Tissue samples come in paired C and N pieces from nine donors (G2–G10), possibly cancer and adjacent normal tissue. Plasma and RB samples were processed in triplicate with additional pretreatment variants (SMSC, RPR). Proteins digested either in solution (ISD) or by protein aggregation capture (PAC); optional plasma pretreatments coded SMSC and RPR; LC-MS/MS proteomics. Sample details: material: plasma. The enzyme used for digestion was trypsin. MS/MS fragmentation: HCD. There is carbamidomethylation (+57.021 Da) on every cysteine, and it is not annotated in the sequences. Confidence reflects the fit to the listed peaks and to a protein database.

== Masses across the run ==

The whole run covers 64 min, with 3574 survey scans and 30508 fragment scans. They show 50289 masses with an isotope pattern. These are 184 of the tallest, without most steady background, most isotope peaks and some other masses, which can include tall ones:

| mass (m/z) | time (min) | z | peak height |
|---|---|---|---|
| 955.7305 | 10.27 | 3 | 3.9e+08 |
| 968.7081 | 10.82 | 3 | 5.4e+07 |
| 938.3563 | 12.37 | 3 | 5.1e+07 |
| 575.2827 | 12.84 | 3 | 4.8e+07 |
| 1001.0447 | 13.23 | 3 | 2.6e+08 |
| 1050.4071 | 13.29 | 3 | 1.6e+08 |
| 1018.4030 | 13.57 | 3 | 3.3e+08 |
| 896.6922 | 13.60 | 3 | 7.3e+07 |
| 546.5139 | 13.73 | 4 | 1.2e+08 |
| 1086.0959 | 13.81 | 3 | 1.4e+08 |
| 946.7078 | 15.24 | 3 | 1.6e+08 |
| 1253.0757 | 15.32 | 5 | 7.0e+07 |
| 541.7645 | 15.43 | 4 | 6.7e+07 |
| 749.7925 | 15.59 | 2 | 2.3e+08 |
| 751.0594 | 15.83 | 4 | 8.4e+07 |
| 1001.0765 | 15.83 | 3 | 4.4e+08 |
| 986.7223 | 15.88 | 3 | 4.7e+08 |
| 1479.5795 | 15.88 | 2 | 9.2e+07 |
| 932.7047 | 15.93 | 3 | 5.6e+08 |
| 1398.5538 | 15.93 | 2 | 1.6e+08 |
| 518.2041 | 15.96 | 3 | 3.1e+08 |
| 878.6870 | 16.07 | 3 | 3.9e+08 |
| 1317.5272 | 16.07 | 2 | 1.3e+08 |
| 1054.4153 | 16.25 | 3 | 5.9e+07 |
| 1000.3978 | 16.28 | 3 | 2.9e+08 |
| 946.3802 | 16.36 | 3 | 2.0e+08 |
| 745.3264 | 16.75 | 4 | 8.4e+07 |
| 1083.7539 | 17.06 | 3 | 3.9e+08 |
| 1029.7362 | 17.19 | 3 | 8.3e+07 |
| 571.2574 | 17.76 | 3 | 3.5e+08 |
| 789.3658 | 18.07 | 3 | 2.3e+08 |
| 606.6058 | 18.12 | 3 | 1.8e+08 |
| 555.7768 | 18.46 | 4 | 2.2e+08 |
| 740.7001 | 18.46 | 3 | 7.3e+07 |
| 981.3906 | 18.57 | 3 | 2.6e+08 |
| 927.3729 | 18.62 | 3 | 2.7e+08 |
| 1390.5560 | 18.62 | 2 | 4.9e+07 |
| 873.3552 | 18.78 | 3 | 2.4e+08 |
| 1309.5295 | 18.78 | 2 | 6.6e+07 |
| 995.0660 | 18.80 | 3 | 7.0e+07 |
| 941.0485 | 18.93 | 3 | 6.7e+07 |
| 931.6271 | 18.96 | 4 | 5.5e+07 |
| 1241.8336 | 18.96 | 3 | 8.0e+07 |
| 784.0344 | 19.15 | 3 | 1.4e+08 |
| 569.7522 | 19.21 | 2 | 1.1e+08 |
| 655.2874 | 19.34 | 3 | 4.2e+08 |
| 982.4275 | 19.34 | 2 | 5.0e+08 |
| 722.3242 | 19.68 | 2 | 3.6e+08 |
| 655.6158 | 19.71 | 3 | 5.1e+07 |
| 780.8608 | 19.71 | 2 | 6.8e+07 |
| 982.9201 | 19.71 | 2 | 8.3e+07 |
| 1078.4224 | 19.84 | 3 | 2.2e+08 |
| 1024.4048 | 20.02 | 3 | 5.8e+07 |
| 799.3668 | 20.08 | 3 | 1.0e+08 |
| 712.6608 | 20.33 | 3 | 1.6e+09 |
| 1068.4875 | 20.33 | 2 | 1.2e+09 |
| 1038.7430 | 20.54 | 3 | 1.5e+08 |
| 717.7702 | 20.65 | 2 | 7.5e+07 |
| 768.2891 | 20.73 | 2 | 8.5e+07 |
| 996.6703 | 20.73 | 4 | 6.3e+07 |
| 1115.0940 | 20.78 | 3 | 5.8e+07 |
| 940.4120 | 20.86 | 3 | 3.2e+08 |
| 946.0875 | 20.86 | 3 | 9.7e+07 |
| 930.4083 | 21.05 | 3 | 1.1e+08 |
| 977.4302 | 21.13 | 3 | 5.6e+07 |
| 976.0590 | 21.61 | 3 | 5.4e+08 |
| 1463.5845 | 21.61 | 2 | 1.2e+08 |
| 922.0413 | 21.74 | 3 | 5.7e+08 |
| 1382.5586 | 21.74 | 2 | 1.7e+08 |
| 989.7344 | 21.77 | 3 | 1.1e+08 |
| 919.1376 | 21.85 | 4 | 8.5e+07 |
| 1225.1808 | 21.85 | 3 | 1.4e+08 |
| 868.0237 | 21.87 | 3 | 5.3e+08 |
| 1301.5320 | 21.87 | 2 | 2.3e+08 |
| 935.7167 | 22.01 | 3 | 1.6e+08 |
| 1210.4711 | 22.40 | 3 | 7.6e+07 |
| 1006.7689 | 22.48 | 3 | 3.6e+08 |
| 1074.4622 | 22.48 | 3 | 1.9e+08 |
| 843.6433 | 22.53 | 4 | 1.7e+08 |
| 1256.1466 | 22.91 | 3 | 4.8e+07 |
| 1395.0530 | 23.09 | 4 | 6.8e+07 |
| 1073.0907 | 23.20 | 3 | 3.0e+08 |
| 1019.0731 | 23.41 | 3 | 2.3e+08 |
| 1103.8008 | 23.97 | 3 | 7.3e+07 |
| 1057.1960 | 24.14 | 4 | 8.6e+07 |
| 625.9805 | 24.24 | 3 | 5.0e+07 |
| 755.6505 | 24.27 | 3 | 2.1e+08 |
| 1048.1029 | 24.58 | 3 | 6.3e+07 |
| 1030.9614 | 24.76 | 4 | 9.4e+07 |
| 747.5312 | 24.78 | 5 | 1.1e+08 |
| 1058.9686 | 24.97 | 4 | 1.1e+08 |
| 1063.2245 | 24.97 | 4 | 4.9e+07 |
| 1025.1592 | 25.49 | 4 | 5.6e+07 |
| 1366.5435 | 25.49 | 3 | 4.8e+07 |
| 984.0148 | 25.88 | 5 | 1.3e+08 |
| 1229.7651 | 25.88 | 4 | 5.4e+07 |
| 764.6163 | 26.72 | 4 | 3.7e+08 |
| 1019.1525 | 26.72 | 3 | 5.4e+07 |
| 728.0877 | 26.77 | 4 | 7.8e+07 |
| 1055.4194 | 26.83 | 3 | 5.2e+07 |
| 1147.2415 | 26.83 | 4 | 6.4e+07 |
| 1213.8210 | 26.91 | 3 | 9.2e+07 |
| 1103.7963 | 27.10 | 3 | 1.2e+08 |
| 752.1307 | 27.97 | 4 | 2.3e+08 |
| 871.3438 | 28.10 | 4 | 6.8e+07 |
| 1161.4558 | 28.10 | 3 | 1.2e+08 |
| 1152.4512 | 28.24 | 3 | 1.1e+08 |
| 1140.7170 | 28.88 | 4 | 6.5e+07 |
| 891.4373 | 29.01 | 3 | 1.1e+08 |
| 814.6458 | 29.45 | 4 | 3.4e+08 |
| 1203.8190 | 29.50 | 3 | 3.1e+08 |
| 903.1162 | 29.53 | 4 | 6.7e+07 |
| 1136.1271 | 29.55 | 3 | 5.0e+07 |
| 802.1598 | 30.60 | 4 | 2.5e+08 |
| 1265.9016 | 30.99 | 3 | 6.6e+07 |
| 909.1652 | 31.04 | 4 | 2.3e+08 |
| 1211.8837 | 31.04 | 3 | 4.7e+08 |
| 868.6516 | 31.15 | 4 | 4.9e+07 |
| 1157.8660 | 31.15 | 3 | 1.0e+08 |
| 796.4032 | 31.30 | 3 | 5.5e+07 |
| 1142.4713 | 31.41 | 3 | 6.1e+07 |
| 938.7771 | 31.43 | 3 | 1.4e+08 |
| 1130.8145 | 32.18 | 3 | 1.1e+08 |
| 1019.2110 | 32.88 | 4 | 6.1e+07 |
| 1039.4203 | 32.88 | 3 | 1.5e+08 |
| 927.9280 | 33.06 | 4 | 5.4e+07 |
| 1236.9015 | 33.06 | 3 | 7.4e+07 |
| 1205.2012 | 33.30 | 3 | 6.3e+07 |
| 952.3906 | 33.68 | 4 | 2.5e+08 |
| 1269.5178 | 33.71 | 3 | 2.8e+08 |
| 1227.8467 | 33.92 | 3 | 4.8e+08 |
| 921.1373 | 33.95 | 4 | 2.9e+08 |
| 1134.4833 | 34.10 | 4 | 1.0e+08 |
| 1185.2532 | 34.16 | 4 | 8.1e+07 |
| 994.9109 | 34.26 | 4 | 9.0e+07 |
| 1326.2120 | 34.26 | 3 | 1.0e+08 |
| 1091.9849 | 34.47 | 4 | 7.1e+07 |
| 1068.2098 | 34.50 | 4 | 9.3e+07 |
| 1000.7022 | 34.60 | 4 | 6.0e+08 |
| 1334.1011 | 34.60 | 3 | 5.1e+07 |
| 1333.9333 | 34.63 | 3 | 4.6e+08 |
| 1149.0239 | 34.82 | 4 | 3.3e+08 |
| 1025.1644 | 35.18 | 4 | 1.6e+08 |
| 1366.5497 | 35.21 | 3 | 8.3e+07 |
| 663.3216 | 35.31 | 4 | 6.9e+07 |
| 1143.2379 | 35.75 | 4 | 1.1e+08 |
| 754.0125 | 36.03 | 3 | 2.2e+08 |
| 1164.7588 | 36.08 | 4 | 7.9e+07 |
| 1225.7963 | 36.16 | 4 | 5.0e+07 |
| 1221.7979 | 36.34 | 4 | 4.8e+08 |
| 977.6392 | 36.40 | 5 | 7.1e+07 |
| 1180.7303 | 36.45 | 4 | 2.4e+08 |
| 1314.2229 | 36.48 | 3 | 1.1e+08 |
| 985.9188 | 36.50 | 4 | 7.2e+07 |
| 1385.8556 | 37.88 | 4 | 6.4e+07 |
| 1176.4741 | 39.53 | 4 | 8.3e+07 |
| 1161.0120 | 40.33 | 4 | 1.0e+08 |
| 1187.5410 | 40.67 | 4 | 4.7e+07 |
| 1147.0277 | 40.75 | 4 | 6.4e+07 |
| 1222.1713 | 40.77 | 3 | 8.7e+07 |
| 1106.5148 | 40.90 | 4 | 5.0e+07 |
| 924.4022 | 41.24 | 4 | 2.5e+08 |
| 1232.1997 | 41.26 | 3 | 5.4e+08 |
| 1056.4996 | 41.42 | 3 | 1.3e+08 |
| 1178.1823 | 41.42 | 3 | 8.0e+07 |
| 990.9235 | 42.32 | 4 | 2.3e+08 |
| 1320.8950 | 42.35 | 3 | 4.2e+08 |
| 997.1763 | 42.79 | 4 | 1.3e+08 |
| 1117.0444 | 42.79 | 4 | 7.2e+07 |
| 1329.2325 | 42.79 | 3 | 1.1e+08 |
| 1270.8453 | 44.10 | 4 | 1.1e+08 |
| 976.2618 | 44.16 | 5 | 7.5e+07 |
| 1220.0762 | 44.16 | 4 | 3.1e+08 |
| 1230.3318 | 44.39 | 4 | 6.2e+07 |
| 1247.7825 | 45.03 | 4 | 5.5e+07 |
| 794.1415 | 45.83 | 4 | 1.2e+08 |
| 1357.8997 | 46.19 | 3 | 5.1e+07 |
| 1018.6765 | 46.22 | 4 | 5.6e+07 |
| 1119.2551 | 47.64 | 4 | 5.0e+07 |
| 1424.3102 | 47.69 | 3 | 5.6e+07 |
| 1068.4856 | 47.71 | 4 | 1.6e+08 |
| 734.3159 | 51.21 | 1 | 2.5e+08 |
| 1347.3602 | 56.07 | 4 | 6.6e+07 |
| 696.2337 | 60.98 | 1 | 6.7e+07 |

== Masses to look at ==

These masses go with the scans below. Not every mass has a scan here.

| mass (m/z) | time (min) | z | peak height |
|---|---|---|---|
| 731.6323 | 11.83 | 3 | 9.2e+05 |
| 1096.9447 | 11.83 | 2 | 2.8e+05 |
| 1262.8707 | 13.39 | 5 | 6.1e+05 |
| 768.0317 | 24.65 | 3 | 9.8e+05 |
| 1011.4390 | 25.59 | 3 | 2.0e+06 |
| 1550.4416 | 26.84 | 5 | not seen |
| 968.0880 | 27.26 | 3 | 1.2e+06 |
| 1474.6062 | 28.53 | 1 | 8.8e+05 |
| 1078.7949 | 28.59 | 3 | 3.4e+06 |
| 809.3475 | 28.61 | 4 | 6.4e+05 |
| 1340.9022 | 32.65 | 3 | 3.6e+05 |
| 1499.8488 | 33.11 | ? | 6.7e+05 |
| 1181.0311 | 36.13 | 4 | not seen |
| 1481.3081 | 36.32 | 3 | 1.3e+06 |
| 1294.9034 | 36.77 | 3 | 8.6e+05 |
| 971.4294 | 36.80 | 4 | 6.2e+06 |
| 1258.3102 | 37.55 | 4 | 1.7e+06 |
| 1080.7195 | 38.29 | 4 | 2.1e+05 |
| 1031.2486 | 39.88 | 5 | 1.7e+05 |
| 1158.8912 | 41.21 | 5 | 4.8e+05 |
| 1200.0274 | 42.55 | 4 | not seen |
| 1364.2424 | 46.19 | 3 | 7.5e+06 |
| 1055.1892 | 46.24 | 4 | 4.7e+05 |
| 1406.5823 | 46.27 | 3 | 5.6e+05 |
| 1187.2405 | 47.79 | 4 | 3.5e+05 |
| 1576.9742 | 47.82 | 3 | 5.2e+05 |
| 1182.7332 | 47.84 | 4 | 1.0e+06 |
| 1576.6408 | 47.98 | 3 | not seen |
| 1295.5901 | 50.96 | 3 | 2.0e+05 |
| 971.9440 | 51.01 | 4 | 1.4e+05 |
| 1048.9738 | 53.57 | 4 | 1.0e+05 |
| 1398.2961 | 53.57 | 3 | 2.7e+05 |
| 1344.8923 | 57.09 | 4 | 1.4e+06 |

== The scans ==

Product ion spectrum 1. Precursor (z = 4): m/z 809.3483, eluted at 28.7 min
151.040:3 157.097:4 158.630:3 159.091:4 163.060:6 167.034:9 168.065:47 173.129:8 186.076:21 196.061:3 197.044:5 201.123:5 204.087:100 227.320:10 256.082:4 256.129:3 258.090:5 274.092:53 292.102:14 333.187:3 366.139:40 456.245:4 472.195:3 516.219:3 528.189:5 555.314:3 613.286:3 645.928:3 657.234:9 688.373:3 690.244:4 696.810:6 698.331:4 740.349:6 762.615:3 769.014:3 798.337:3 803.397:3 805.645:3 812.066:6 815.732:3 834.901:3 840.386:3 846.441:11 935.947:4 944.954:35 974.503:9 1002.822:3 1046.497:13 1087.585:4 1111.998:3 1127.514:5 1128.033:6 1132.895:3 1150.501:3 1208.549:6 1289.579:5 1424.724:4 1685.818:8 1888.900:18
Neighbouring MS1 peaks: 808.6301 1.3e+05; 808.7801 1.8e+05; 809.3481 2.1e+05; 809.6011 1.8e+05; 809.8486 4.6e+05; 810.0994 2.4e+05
Assignments:
  333.187 y3 +TGR
  688.373 y6 +NQI
  846.441 y8 +GT
  974.503 y9 +Q
  1087.585 y10 +L
  1424.724 y13 +SSY
  840.386 b7
  168.065 oxonium HexNAc-2H2O
  186.076 oxonium HexNAc-H2O
  204.087 oxonium HexNAc
  274.092 oxonium NeuAc-H2O
  292.102 oxonium NeuAc
  366.139 oxonium HexHexNAc
  528.189 oxonium Hex2HexNAc
  657.234 oxonium HexHexNAcNeuAc
  944.954 Y1^2
  1046.497 Y2^2
  1127.514 Y3^2
  1208.549 Y4^2
  1289.579 Y5^2
  1685.818 Y0
  1888.900 Y1
Proposed peptide: FN[Glycan:HexNAc3Hex4NeuAc1]SSYLQGTNQITGR (confidence 90%)

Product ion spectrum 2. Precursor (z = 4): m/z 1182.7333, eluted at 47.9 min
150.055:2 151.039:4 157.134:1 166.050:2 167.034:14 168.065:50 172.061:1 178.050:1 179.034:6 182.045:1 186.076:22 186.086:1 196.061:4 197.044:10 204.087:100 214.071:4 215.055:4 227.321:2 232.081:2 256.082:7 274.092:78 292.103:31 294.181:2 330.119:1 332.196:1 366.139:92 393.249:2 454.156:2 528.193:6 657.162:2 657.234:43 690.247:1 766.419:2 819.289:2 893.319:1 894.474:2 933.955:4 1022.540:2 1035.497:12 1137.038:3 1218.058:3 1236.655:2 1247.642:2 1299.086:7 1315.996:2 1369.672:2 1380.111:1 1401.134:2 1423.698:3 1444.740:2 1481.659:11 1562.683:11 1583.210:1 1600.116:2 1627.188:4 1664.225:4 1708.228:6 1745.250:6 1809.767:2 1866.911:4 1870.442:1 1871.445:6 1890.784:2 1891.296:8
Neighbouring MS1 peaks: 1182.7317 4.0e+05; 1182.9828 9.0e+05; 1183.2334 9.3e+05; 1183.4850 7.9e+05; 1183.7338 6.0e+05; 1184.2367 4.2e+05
Assignments:
  294.181 y2 +FK
  393.249 y3 +V
  766.419 y6 +LME
  894.474 y7 +Q
  1022.540 y8 +Q
  1236.655 y10 +TL
  168.065 oxonium HexNAc-2H2O
  186.076 oxonium HexNAc-H2O
  204.087 oxonium HexNAc
  274.092 oxonium NeuAc-H2O
  292.103 oxonium NeuAc
  366.139 oxonium HexHexNAc
  528.193 oxonium Hex2HexNAc
  657.234 oxonium HexHexNAcNeuAc
  933.955 Y0^2
  1035.497 Y1^2
  1137.038 Y2^2
  1218.058 Y3^2
  1299.086 Y4^2
  1380.111 Y5^2
  1866.911 Y0
Proposed peptide: LGACN[Glycan:HexNAc5Hex6NeuAc3]DTLQQLMEVFK (confidence 90%)

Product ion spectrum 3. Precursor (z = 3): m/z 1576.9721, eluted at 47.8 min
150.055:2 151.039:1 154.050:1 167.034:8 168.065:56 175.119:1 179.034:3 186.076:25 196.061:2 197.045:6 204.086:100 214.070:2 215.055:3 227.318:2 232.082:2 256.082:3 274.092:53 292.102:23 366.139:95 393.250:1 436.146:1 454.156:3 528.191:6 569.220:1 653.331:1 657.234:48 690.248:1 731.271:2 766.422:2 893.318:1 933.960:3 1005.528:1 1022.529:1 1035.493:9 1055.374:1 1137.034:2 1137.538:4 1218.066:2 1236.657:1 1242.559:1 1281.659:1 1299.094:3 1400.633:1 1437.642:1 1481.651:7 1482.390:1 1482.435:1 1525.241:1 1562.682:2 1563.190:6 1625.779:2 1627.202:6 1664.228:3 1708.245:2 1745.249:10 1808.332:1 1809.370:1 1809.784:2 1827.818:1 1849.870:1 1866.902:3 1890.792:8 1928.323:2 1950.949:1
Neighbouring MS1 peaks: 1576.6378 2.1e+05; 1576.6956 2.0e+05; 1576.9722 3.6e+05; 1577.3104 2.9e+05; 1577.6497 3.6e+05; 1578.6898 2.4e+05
Assignments:
  393.250 y3 +VFK
  653.331 y5 +ME
  766.422 y6 +L
  1022.529 y8 +QQ
  1236.657 y10 +TL
  1625.779 y13 +CND
  168.065 oxonium HexNAc-2H2O
  186.076 oxonium HexNAc-H2O
  204.086 oxonium HexNAc
  274.092 oxonium NeuAc-H2O
  292.102 oxonium NeuAc
  366.139 oxonium HexHexNAc
  528.191 oxonium Hex2HexNAc
  657.234 oxonium HexHexNAcNeuAc
  933.960 Y0^2
  1035.493 Y1^2
  1137.034 Y2^2
  1218.066 Y3^2
  1299.094 Y4^2
  1866.902 Y0
  1137.538 Y2^2 13C
Proposed peptide: LGACN[Glycan:HexNAc5Hex6NeuAc3]DTLQQLMEVFK isolated at M+1 (confidence 90%)

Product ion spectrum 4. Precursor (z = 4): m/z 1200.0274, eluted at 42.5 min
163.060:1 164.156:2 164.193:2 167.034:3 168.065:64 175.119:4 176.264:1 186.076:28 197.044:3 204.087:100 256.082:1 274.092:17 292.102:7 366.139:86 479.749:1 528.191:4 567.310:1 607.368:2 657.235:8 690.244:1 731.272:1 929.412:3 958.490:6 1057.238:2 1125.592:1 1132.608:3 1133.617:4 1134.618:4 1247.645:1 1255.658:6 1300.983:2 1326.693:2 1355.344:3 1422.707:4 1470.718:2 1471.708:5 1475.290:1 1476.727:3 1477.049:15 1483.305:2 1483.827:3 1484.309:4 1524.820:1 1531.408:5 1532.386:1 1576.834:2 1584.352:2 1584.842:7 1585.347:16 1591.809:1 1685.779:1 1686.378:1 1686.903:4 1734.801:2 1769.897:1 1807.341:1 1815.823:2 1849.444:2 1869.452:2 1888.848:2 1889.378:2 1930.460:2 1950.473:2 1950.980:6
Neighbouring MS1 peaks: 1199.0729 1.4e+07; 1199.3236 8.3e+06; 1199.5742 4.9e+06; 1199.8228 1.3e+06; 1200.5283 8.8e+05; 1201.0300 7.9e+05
Assignments: no assignments
Proposed peptide: no confident match

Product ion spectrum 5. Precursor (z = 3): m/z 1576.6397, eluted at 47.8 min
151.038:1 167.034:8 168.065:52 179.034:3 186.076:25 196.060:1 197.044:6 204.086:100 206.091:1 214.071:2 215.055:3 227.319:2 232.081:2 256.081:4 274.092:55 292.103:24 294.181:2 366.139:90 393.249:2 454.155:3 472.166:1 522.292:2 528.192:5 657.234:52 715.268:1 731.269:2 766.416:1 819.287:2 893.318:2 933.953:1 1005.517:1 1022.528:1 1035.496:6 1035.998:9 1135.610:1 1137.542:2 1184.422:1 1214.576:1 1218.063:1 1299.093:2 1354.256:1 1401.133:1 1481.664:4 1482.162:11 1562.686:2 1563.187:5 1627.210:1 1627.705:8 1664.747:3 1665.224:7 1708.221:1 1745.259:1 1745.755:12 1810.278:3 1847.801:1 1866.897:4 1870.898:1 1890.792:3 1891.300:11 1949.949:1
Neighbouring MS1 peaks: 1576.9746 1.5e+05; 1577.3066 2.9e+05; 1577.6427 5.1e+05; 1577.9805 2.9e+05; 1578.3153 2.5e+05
Assignments:
  294.181 y2 +FK
  393.249 y3 +V
  522.292 y4 +E
  766.416 y6 +LM
  1022.528 y8 +QQ
  1135.610 y9 +L
  1214.576 b11
  1005.517 y8-17
  715.268 b7-17
  168.065 oxonium HexNAc-2H2O
  186.076 oxonium HexNAc-H2O
  204.086 oxonium HexNAc
  274.092 oxonium NeuAc-H2O
  292.103 oxonium NeuAc
  366.139 oxonium HexHexNAc
  528.192 oxonium Hex2HexNAc
  657.234 oxonium HexHexNAcNeuAc
  933.953 Y0^2
  1035.496 Y1^2
  1218.063 Y3^2
  1299.093 Y4^2
  1866.897 Y0
  1035.998 Y1^2 13C
Proposed peptide: LGACN[Glycan:HexNAc5Hex6NeuAc3]DTLQQLMEVFK (confidence 90%)

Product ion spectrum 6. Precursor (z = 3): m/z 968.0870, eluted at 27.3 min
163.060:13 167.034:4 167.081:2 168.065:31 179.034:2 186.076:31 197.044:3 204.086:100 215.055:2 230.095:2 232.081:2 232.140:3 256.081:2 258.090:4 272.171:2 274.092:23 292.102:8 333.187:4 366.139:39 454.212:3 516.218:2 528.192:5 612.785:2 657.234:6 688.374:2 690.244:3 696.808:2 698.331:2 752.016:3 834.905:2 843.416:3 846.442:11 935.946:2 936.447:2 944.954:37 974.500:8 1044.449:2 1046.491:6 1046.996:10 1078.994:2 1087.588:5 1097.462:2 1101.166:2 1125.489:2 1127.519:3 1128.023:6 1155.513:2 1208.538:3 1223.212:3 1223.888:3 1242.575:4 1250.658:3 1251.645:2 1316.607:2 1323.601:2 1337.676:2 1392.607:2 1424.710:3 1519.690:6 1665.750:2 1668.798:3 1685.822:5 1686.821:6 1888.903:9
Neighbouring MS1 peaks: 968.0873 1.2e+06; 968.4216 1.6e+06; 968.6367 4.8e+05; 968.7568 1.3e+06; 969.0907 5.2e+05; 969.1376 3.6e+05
Assignments:
  232.140 y2 +GR
  333.187 y3 +T
  688.374 y6 +NQI
  846.442 y8 +GT
  974.500 y9 +Q
  1087.588 y10 +L
  1250.658 y11 +Y
  1337.676 y12 +S
  1424.710 y13 +S
  168.065 oxonium HexNAc-2H2O
  186.076 oxonium HexNAc-H2O
  204.086 oxonium HexNAc
  366.139 oxonium HexHexNAc
  528.192 oxonium Hex2HexNAc
  752.016 Y3^3
  843.416 Y0^2
  944.954 Y1^2
  1046.491 Y2^2
  1127.519 Y3^2
  1208.538 Y4^2
  1685.822 Y0
  1888.903 Y1
  1046.996 Y2^2 13C
  1128.023 Y3^2 13C
  1686.821 Y0 13C
Proposed peptide: FNSSYLQGTNQITGR carrying about 1216 Da of N-glycan of unsettled composition (confidence 90%)

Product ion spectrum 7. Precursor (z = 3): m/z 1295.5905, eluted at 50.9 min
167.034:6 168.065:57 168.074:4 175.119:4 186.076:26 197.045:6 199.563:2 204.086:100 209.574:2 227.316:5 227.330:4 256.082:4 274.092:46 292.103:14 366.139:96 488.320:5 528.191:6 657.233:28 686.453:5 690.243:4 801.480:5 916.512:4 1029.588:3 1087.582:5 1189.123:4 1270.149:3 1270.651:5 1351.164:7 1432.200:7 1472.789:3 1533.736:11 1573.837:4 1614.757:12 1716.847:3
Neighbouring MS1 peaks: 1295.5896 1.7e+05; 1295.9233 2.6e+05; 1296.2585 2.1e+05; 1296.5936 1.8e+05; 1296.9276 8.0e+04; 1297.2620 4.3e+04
Assignments:
  175.119 y1 +R
  488.320 y4 +SLI
  686.453 y6 +VV
  801.480 y7 +D
  916.512 y8 +D
  1029.588 y9 +I
  1472.789 y13
  1573.837 y14 +T
  168.065 oxonium HexNAc-2H2O
  186.076 oxonium HexNAc-H2O
  204.086 oxonium HexNAc
  274.092 oxonium NeuAc-H2O
  292.103 oxonium NeuAc
  366.139 oxonium HexHexNAc
  528.191 oxonium Hex2HexNAc
  657.233 oxonium HexHexNAcNeuAc
  1087.582 Y1^2
  1189.123 Y2^2
  1270.149 Y3^2
  1351.164 Y4^2
  1432.200 Y5^2
  1270.651 Y3^2 13C
Proposed peptide: AVN[Glycan:HexNAc4Hex5NeuAc1]ITSENLIDDVVSLIR (confidence 90%)

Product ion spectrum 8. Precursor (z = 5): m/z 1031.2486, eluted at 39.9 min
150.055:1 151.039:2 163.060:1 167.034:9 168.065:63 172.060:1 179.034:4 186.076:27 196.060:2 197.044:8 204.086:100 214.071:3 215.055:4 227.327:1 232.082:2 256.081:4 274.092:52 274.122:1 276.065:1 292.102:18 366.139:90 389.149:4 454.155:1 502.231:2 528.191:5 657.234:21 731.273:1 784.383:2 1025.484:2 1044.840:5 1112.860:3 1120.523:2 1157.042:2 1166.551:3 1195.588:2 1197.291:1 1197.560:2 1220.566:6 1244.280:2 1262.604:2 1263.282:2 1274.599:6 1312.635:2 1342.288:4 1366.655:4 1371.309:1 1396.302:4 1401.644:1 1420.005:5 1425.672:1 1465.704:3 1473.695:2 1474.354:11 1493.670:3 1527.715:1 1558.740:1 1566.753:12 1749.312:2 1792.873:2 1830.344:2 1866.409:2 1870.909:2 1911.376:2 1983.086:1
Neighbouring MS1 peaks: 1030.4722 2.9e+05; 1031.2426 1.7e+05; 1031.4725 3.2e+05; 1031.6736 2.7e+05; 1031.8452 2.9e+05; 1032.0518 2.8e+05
Assignments: no assignments
Proposed peptide: no confident match

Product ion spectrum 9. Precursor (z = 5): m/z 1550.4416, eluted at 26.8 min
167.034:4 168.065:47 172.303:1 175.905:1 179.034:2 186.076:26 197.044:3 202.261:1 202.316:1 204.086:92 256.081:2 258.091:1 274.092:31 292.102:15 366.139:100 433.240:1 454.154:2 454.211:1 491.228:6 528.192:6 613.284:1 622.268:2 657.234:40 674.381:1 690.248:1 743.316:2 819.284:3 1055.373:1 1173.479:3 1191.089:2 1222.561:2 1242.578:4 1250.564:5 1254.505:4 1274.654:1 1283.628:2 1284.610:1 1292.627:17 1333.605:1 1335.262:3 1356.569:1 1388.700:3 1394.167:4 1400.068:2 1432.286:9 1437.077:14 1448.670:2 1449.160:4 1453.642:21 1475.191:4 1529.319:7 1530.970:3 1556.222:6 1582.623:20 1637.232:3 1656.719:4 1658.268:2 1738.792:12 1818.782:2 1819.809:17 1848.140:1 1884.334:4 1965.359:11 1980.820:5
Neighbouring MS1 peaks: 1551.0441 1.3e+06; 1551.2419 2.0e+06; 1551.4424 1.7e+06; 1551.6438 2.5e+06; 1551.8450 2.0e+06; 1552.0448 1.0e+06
Assignments: no assignments
Proposed peptide: no confident match

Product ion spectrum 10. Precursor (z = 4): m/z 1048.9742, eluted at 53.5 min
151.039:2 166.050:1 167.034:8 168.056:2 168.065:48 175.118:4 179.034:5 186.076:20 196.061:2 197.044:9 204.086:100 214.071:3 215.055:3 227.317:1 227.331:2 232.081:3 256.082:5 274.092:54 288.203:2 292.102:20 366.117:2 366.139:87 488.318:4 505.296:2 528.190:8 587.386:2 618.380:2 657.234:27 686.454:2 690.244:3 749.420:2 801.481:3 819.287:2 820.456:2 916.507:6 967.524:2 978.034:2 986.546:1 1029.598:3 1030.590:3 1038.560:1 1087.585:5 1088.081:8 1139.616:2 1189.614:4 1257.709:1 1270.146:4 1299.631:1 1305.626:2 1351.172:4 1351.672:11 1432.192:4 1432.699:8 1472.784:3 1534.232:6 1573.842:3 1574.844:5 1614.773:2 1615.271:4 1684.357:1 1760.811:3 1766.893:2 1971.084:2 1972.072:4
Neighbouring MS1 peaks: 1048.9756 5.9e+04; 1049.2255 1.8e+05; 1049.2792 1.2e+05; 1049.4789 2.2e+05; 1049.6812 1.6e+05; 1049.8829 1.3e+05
Assignments:
  175.118 y1 +R
  288.203 y2 +I
  488.318 y4 +SL
  587.386 y5 +V
  686.454 y6 +V
  801.481 y7 +D
  916.507 y8 +D
  1029.598 y9 +I
  1472.784 y13
  1573.842 y14 +T
  168.065 oxonium HexNAc-2H2O
  186.076 oxonium HexNAc-H2O
  204.086 oxonium HexNAc
  274.092 oxonium NeuAc-H2O
  292.102 oxonium NeuAc
  366.139 oxonium HexHexNAc
  528.190 oxonium Hex2HexNAc
  657.234 oxonium HexHexNAcNeuAc
  1087.585 Y1^2
  1270.146 Y3^2
  1351.172 Y4^2
  1432.192 Y5^2
  1971.084 Y0
  1088.081 Y1^2 13C
  1351.672 Y4^2 13C
  1432.699 Y5^2 13C
  1574.844 y14 13C
  1972.072 Y0 13C
Proposed peptide: AVNITSENLIDDVVSLIR carrying about 2222 Da of N-glycan of unsettled composition (confidence 90%)

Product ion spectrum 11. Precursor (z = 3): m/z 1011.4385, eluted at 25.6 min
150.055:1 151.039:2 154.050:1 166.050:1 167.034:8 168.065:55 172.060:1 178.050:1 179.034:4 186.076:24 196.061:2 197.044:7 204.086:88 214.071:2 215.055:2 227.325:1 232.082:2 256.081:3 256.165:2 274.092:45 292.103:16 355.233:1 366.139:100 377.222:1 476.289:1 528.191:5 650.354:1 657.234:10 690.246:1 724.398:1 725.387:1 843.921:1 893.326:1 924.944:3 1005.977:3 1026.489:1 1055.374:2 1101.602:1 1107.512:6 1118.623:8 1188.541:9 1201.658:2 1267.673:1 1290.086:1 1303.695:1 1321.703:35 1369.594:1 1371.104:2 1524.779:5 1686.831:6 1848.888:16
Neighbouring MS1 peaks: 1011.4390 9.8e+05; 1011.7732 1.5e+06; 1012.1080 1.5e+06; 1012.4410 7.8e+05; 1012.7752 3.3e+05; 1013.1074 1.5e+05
Assignments:
  377.222 y3 +MVK
  476.289 y4 +V
  650.354 y6 +SS
  256.165 b3 +GVV
  355.233 b4 +V
  724.398 b8-18
  725.387 b8-17
  168.065 oxonium HexNAc-2H2O
  186.076 oxonium HexNAc-H2O
  204.086 oxonium HexNAc
  274.092 oxonium NeuAc-H2O
  292.103 oxonium NeuAc
  366.139 oxonium HexHexNAc
  528.191 oxonium Hex2HexNAc
  657.234 oxonium HexHexNAcNeuAc
  843.921 Y3^2
  924.944 Y4^2
  1005.977 Y5^2
  1118.623 Y0
  1321.703 Y1
  1524.779 Y2
  1686.831 Y3
  1848.888 Y4
Proposed peptide: GVVVN[Glycan:HexNAc4Hex5NeuAc1]SSVMVK (confidence 90%)

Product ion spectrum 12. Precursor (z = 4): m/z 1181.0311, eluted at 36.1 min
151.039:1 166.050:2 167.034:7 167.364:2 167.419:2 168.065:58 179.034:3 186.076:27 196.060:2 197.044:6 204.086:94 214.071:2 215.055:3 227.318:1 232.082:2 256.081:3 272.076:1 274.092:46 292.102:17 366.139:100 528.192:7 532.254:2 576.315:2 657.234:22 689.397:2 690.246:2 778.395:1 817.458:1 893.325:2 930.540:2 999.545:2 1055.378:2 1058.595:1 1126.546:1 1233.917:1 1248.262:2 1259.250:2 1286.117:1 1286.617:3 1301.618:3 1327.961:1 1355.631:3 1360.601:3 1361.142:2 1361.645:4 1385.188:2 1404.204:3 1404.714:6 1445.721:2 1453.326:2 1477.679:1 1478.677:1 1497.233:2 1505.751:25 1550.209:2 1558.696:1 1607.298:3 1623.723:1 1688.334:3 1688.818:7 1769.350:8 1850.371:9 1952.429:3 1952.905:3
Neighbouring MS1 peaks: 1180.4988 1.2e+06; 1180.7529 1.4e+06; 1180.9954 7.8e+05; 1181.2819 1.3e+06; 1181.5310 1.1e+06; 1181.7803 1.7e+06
Assignments:
  576.315 b5
  689.397 b6 +L
  817.458 b7 +Q
  930.540 b8 +L
  1058.595 b9 +Q
  168.065 oxonium HexNAc-2H2O
  186.076 oxonium HexNAc-H2O
  204.086 oxonium HexNAc
  274.092 oxonium NeuAc-H2O
  292.102 oxonium NeuAc
  366.139 oxonium HexHexNAc
  528.192 oxonium Hex2HexNAc
  657.234 oxonium HexHexNAcNeuAc
  1233.917 Y5^3
  1404.204 Y0^2
  1505.751 Y1^2
  1607.298 Y2^2
  1688.334 Y3^2
  1769.350 Y4^2
  1850.371 Y5^2
  1404.714 Y0^2 13C
Proposed peptide: LEPVHLQLQCMSQEQLAQVAAN[Glycan:HexNAc4Hex5NeuAc1]ATK (confidence 90%)

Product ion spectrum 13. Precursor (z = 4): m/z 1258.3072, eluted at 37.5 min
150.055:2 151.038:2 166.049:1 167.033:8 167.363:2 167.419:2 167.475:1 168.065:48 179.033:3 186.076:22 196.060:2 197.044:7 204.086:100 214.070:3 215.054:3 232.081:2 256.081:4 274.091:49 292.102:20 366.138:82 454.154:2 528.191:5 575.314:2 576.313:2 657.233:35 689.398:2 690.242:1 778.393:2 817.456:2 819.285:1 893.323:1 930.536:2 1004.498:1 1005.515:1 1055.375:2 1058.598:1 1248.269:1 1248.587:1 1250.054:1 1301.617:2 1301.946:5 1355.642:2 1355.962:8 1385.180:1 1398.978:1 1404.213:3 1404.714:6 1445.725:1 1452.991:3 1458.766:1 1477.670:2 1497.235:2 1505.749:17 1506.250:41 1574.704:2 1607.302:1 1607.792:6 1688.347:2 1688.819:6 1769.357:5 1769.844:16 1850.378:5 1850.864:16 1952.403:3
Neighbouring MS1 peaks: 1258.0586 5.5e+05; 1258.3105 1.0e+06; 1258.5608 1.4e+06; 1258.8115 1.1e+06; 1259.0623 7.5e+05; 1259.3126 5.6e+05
Assignments:
  575.314 y6
  576.313 b5
  689.398 b6 +L
  817.456 b7 +Q
  930.536 b8 +L
  1058.598 b9 +Q
  168.065 oxonium HexNAc-2H2O
  186.076 oxonium HexNAc-H2O
  204.086 oxonium HexNAc
  366.138 oxonium HexHexNAc
  528.191 oxonium Hex2HexNAc
  1404.213 Y0^2
  1505.749 Y1^2
  1607.302 Y2^2
  1769.357 Y4^2
  1850.378 Y5^2
  1404.714 Y0^2 13C
  1506.250 Y1^2 13C
  1769.844 Y4^2 13C
Proposed peptide: LEPVHLQLQCMSQEQLAQVAANATK with an N-glycan of about 2223 Da, composition not settled (confidence 90%)

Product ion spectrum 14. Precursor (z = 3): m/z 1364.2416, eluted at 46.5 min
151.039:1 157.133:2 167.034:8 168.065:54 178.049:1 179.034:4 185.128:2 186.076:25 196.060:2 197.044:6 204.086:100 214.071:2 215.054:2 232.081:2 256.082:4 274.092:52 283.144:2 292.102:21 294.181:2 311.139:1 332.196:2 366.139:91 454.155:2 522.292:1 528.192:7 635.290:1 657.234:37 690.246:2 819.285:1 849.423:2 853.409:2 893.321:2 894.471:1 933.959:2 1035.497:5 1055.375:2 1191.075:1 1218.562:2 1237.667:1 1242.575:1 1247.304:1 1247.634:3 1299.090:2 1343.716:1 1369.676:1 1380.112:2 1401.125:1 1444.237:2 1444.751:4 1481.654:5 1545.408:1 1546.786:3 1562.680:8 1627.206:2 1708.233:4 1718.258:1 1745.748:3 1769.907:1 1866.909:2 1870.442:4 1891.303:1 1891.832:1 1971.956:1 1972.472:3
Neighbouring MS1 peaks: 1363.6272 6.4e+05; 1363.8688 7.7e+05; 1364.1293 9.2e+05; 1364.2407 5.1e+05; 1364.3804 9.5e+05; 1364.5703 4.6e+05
Assignments:
  294.181 y2 +FK
  522.292 y4 +EV
  894.471 y7 +QLM
  168.065 oxonium HexNAc-2H2O
  186.076 oxonium HexNAc-H2O
  204.086 oxonium HexNAc
  366.139 oxonium HexHexNAc
  528.192 oxonium Hex2HexNAc
  933.959 Y0^2
  1035.497 Y1^2
  1299.090 Y4^2
  1380.112 Y5^2
  1866.909 Y0
Proposed peptide: LGACNDTLQQLMEVFK with an N-glycan of about 2223 Da, composition not settled, taking the precursor as the M+1 isotope peak (confidence 90%)

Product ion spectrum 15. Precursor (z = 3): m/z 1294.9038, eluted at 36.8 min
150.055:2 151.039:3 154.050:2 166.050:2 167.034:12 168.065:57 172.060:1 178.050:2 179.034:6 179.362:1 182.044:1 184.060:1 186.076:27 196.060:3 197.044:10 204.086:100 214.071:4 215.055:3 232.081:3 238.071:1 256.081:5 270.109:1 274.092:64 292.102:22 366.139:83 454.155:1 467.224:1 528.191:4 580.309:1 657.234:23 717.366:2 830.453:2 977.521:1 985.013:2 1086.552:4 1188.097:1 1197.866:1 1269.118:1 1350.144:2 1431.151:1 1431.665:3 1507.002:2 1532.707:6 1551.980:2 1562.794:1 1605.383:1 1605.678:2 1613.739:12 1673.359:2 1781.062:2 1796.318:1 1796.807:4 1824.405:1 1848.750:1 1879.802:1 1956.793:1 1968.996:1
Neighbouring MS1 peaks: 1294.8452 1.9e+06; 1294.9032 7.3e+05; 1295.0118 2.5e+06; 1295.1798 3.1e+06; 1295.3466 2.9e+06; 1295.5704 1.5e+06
Assignments:
  467.224 b4
  580.309 b5 +L
  717.366 b6 +H
  830.453 b7 +L
  977.521 b8 +F
  168.065 oxonium HexNAc-2H2O
  186.076 oxonium HexNAc-H2O
  204.086 oxonium HexNAc
  274.092 oxonium NeuAc-H2O
  292.102 oxonium NeuAc
  366.139 oxonium HexHexNAc
  528.191 oxonium Hex2HexNAc
  657.234 oxonium HexHexNAcNeuAc
  985.013 Y0^2
  1086.552 Y1^2
  1188.097 Y2^2
  1269.118 Y3^2
  1350.144 Y4^2
Proposed peptide: TIHDLHLFIENIDFN[Glycan:HexNAc4Hex5NeuAc1]K (confidence 90%)

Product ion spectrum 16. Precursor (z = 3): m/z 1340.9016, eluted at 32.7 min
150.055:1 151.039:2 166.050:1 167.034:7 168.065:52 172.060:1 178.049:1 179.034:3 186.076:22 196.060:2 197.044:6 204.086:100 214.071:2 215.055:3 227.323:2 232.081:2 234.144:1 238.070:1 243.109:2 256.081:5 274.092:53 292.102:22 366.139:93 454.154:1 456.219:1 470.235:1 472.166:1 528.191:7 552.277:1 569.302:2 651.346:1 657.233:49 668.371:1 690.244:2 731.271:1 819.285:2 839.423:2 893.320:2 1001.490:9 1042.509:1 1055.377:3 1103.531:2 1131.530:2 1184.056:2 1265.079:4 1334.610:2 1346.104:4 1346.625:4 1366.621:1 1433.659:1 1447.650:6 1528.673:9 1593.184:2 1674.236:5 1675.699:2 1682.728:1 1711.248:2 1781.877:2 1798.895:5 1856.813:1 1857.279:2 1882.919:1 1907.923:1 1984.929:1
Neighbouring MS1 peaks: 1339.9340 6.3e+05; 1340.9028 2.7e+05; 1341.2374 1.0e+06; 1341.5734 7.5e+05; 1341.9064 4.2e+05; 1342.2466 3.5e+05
Assignments:
  234.144 y2 +SK
  839.423 y8
  1131.530 y10 +YE
  456.219 b4
  569.302 b5 +L
  668.371 b6 +V
  552.277 b5-17
  651.346 b6-17
  168.065 oxonium HexNAc-2H2O
  186.076 oxonium HexNAc-H2O
  204.086 oxonium HexNAc
  274.092 oxonium NeuAc-H2O
  292.102 oxonium NeuAc
  366.139 oxonium HexHexNAc
  528.191 oxonium Hex2HexNAc
  657.233 oxonium HexHexNAcNeuAc
  1001.490 Y1^2
  1184.056 Y3^2
  1265.079 Y4^2
  1346.104 Y5^2
  1798.895 Y0
  243.109 int(NQ)
  470.235 int(NQNL)
Proposed peptide: VNQNLVYESGSLNFSK, glycosylated (about 2222 Da of glycan, composition uncertain) (confidence 90%)

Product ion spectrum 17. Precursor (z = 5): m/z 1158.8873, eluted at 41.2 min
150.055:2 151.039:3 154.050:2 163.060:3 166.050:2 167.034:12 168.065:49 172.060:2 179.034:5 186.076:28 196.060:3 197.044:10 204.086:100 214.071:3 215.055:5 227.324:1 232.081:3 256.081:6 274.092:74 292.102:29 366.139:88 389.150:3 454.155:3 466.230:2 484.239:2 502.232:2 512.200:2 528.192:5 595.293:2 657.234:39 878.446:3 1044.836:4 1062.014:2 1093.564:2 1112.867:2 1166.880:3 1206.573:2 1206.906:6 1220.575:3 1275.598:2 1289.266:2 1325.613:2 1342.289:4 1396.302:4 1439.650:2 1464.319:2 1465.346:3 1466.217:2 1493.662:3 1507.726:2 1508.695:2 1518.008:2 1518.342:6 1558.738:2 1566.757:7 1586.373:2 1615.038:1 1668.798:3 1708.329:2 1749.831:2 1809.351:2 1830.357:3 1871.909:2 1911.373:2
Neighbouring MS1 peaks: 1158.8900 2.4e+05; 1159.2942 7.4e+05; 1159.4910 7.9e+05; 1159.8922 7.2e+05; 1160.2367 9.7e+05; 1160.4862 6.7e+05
Assignments: no assignments
Proposed peptide: unassigned

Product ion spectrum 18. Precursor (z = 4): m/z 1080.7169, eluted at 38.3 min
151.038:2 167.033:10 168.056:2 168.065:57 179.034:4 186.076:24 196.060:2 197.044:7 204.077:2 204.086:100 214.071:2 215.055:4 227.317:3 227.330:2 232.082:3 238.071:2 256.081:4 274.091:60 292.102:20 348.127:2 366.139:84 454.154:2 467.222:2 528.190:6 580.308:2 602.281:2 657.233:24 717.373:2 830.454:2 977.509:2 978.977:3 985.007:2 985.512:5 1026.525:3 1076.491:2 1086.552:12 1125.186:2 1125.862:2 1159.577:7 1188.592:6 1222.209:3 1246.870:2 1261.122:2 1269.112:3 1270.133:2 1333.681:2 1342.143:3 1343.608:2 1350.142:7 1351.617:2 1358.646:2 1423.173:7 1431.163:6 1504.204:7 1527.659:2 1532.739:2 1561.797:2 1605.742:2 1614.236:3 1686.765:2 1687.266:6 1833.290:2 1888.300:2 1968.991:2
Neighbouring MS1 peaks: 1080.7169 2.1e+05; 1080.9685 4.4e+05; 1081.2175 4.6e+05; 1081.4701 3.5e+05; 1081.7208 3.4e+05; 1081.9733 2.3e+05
Assignments:
  467.222 b4
  580.308 b5 +L
  717.373 b6 +H
  830.454 b7 +L
  977.509 b8 +F
  1333.681 b11 +IEN
  1561.797 b13 +ID
  168.065 oxonium HexNAc-2H2O
  186.076 oxonium HexNAc-H2O
  204.086 oxonium HexNAc
  274.091 oxonium NeuAc-H2O
  292.102 oxonium NeuAc
  366.139 oxonium HexHexNAc
  528.190 oxonium Hex2HexNAc
  657.233 oxonium HexHexNAcNeuAc
  985.007 Y0^2
  1086.552 Y1^2
  1159.577 Y1+Fuc^2
  1261.122 Y2+Fuc^2
  1269.112 Y3^2
  1350.142 Y4^2
  1431.163 Y5^2
  1968.991 Y0
  985.512 Y0^2 13C
Proposed peptide: TIHDLHLFIENIDFN[Glycan:HexNAc4Hex5Fuc1NeuAc2]K (confidence 90%)

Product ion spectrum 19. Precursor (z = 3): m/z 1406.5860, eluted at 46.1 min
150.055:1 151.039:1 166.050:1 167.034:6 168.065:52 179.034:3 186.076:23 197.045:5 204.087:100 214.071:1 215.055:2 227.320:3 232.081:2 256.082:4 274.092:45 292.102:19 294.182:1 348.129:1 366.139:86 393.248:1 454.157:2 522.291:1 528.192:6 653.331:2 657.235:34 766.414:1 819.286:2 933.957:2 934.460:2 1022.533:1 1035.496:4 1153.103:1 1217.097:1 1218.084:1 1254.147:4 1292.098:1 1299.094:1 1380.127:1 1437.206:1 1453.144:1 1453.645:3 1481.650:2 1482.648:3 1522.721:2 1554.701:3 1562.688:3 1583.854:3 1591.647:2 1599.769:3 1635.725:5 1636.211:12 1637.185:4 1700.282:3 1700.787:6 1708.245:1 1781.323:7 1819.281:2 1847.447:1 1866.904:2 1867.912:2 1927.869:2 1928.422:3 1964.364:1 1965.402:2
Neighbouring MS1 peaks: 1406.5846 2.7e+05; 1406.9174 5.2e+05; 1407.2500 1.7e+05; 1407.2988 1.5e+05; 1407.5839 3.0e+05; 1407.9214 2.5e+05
Assignments:
  294.182 y2 +FK
  393.248 y3 +V
  522.291 y4 +E
  653.331 y5 +M
  766.414 y6 +L
  1022.533 y8 +QQ
  168.065 oxonium HexNAc-2H2O
  186.076 oxonium HexNAc-H2O
  204.087 oxonium HexNAc
  366.139 oxonium HexHexNAc
  528.192 oxonium Hex2HexNAc
  933.957 Y0^2
  1035.496 Y1^2
  1299.094 Y4^2
  1866.904 Y0
  934.460 Y0^2 13C
  1867.912 Y0 13C
Proposed peptide: LGACNDTLQQLMEVFK plus an N-glycan near 2351 Da; its composition is open (confidence 90%)

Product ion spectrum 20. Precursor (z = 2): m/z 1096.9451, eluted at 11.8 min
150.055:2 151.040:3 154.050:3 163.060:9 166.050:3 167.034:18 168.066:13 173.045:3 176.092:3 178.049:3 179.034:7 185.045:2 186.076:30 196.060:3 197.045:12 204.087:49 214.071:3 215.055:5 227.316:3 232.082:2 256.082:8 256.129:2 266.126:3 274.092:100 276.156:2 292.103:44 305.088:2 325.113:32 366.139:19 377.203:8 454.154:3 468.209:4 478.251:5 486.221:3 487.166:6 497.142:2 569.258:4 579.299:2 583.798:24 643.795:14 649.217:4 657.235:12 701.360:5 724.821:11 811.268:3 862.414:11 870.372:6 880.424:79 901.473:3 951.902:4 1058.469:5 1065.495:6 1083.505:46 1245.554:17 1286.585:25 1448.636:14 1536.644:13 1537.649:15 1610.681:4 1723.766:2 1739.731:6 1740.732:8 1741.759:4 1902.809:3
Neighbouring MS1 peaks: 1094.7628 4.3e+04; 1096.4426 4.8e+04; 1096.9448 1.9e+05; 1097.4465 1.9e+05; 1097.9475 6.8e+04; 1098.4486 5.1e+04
Assignments:
  276.156 y2 +EK
  377.203 y3 +T
  478.251 y4 +T
  579.299 y5 +T
  486.221 b5-18
  168.066 oxonium HexNAc-2H2O
  186.076 oxonium HexNAc-H2O
  204.087 oxonium HexNAc
  274.092 oxonium NeuAc-H2O
  292.103 oxonium NeuAc
  366.139 oxonium HexHexNAc
  657.235 oxonium HexHexNAcNeuAc
  880.424 Y0
  1083.505 Y1
Proposed peptide: ETATTTEK with O-linked sugar of composition HexNAc2Hex2NeuAc2 (+1312.455 Da); the site is not settled (confidence 90%)

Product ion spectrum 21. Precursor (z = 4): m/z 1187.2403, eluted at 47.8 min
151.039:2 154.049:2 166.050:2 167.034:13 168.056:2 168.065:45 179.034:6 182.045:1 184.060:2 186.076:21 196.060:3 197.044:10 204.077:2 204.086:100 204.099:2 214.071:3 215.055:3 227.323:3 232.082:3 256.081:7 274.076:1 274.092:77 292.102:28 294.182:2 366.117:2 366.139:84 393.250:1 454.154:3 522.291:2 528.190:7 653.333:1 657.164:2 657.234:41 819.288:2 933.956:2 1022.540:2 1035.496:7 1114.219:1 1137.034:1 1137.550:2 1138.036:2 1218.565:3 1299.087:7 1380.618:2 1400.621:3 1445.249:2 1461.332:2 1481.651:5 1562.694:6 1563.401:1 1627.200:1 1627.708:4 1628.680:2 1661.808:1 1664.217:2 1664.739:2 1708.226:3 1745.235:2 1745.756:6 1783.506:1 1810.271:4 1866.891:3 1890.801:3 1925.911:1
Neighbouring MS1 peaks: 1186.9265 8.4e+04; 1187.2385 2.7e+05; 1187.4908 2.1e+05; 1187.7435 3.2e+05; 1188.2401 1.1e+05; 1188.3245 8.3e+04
Assignments:
  294.182 y2 +FK
  393.250 y3 +V
  522.291 y4 +E
  653.333 y5 +M
  1022.540 y8 +QQL
  168.065 oxonium HexNAc-2H2O
  186.076 oxonium HexNAc-H2O
  204.086 oxonium HexNAc
  274.092 oxonium NeuAc-H2O
  292.102 oxonium NeuAc
  366.139 oxonium HexHexNAc
  528.190 oxonium Hex2HexNAc
  657.234 oxonium HexHexNAcNeuAc
  933.956 Y0^2
  1035.496 Y1^2
  1137.034 Y2^2
  1299.087 Y4^2
Proposed peptide: LGACNDTLQQLMEVFK with an N-glycan of about 2879 Da, composition not settled (confidence 90%)

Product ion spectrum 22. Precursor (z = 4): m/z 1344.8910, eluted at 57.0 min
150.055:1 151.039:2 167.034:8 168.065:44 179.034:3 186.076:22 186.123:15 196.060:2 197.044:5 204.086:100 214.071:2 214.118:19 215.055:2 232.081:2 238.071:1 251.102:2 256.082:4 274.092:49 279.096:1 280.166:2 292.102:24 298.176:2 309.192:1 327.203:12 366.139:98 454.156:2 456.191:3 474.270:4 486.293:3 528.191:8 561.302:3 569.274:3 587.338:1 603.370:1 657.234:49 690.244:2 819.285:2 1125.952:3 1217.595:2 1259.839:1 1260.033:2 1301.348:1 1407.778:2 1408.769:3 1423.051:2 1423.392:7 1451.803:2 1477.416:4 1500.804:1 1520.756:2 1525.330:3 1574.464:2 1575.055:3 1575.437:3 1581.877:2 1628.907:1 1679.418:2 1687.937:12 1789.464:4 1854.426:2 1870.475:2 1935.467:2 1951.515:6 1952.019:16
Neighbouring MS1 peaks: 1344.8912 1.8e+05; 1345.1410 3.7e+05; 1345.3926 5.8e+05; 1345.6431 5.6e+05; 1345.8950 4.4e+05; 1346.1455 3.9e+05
Assignments: no assignments
Proposed peptide: no reliable match

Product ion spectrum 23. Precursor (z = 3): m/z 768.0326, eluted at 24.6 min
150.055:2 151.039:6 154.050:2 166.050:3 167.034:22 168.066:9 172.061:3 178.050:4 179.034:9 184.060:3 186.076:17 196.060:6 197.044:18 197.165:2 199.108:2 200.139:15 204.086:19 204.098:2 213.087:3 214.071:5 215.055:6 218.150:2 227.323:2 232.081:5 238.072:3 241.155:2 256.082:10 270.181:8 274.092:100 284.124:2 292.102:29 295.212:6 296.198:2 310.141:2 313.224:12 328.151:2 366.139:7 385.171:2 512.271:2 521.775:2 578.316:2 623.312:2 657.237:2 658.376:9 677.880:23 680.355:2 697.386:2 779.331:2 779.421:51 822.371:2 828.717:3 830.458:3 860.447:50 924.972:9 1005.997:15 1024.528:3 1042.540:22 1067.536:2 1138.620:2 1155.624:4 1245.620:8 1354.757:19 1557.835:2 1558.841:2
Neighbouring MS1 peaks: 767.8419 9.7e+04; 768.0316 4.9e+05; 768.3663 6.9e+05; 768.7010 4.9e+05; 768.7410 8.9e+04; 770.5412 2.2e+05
Assignments:
  218.150 y2 +AK
  658.376 y6
  830.458 y8 +AT
  1042.540 y10 +PD
  521.775 y10^2
  1155.624 y11 +L
  578.316 y11^2
  200.139 b2 +AK
  313.224 b3 +L
  697.386 b7
  1024.528 b10 +PTE
  295.212 b3-18
  296.198 b3-17
  680.355 b7-17
  168.066 oxonium HexNAc-2H2O
  186.076 oxonium HexNAc-H2O
  204.086 oxonium HexNAc
  274.092 oxonium NeuAc-H2O
  292.102 oxonium NeuAc
  366.139 oxonium HexHexNAc
  657.237 oxonium HexHexNAcNeuAc
  677.880 Y0^2
  779.421 Y1^2
  1354.757 Y0
  1557.835 Y1
  199.108 int(TP)
  213.087 int(PD)
  284.124 int(PDA)
  310.141 int(PTE-18)
  328.151 int(PTE)
  385.171 int(PDAT)
  512.271 int(PTELA)
  1558.841 Y1 13C
Proposed peptide: AKLPDATPTELAK, carrying O-linked sugar of composition HexNAc1Hex1NeuAc2 (+947.323 Da) at an undetermined site (confidence 90%)

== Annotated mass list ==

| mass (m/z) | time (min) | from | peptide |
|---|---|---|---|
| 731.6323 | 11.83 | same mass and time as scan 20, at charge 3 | ETATTTEK, carrying O-linked sugar of composition HexNAc2Hex2NeuAc2 (+1312.455 Da) at an undetermined site |
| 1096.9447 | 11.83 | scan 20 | ETATTTEK and O-linked sugar of composition HexNAc2Hex2NeuAc2 (+1312.455 Da), position not fixed by the fragments |
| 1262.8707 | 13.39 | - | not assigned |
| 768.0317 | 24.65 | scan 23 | AKLPDATPTELAK + O-linked sugar of composition HexNAc1Hex1NeuAc2 (+947.323 Da) (site open) |
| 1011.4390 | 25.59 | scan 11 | GVVVN[Glycan:HexNAc4Hex5NeuAc1]SSVMVK |
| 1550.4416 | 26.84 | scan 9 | not assigned |
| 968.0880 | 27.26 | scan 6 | FNSSYLQGTNQITGR plus an N-glycan near 1216 Da; its composition is open |
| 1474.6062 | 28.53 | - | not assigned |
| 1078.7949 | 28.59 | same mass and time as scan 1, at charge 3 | FN[Glycan:HexNAc3Hex4NeuAc1]SSYLQGTNQITGR |
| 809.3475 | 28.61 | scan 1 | FN[Glycan:HexNAc3Hex4NeuAc1]SSYLQGTNQITGR |
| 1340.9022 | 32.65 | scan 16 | VNQNLVYESGSLNFSK, glycosylated (about 2222 Da of glycan, composition uncertain) |
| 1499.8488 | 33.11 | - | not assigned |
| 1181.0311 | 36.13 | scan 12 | LEPVHLQLQCMSQEQLAQVAAN[Glycan:HexNAc4Hex5NeuAc1]ATK |
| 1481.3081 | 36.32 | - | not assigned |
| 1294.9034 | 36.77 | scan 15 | TIHDLHLFIENIDFN[Glycan:HexNAc4Hex5NeuAc1]K |
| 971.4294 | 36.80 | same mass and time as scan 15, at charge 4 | TIHDLHLFIENIDFN[Glycan:HexNAc4Hex5NeuAc1]K |
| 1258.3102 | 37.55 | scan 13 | LEPVHLQLQCMSQEQLAQVAANATK, glycosylated (about 2223 Da of glycan, composition uncertain) |
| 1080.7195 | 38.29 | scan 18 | TIHDLHLFIENIDFN[Glycan:HexNAc4Hex5Fuc1NeuAc2]K |
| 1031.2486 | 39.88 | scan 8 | not assigned |
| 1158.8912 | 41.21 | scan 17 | not assigned |
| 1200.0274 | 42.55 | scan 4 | not assigned |
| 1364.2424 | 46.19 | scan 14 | LGACNDTLQQLMEVFK plus an N-glycan near 2223 Da; its composition is open, taking the precursor as the M+1 isotope peak |
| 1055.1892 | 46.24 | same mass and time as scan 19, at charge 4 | LGACNDTLQQLMEVFK plus an N-glycan near 2351 Da; its composition is open |
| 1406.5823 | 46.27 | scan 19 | LGACNDTLQQLMEVFK plus an N-glycan near 2351 Da; its composition is open |
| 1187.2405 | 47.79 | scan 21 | LGACNDTLQQLMEVFK with an N-glycan of about 2879 Da, composition not settled |
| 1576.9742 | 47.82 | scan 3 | LGACN[Glycan:HexNAc5Hex6NeuAc3]DTLQQLMEVFK isolated at M+1 |
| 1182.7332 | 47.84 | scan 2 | LGACN[Glycan:HexNAc5Hex6NeuAc3]DTLQQLMEVFK |
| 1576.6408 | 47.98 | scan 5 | LGACN[Glycan:HexNAc5Hex6NeuAc3]DTLQQLMEVFK |
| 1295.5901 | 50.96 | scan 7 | AVN[Glycan:HexNAc4Hex5NeuAc1]ITSENLIDDVVSLIR |
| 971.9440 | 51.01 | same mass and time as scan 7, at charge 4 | AVN[Glycan:HexNAc4Hex5NeuAc1]ITSENLIDDVVSLIR |
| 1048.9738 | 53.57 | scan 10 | AVNITSENLIDDVVSLIR, glycosylated (about 2222 Da of glycan, composition uncertain) |
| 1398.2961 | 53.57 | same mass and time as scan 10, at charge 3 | AVNITSENLIDDVVSLIR plus an N-glycan near 2222 Da; its composition is open |
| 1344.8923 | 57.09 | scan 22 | not assigned |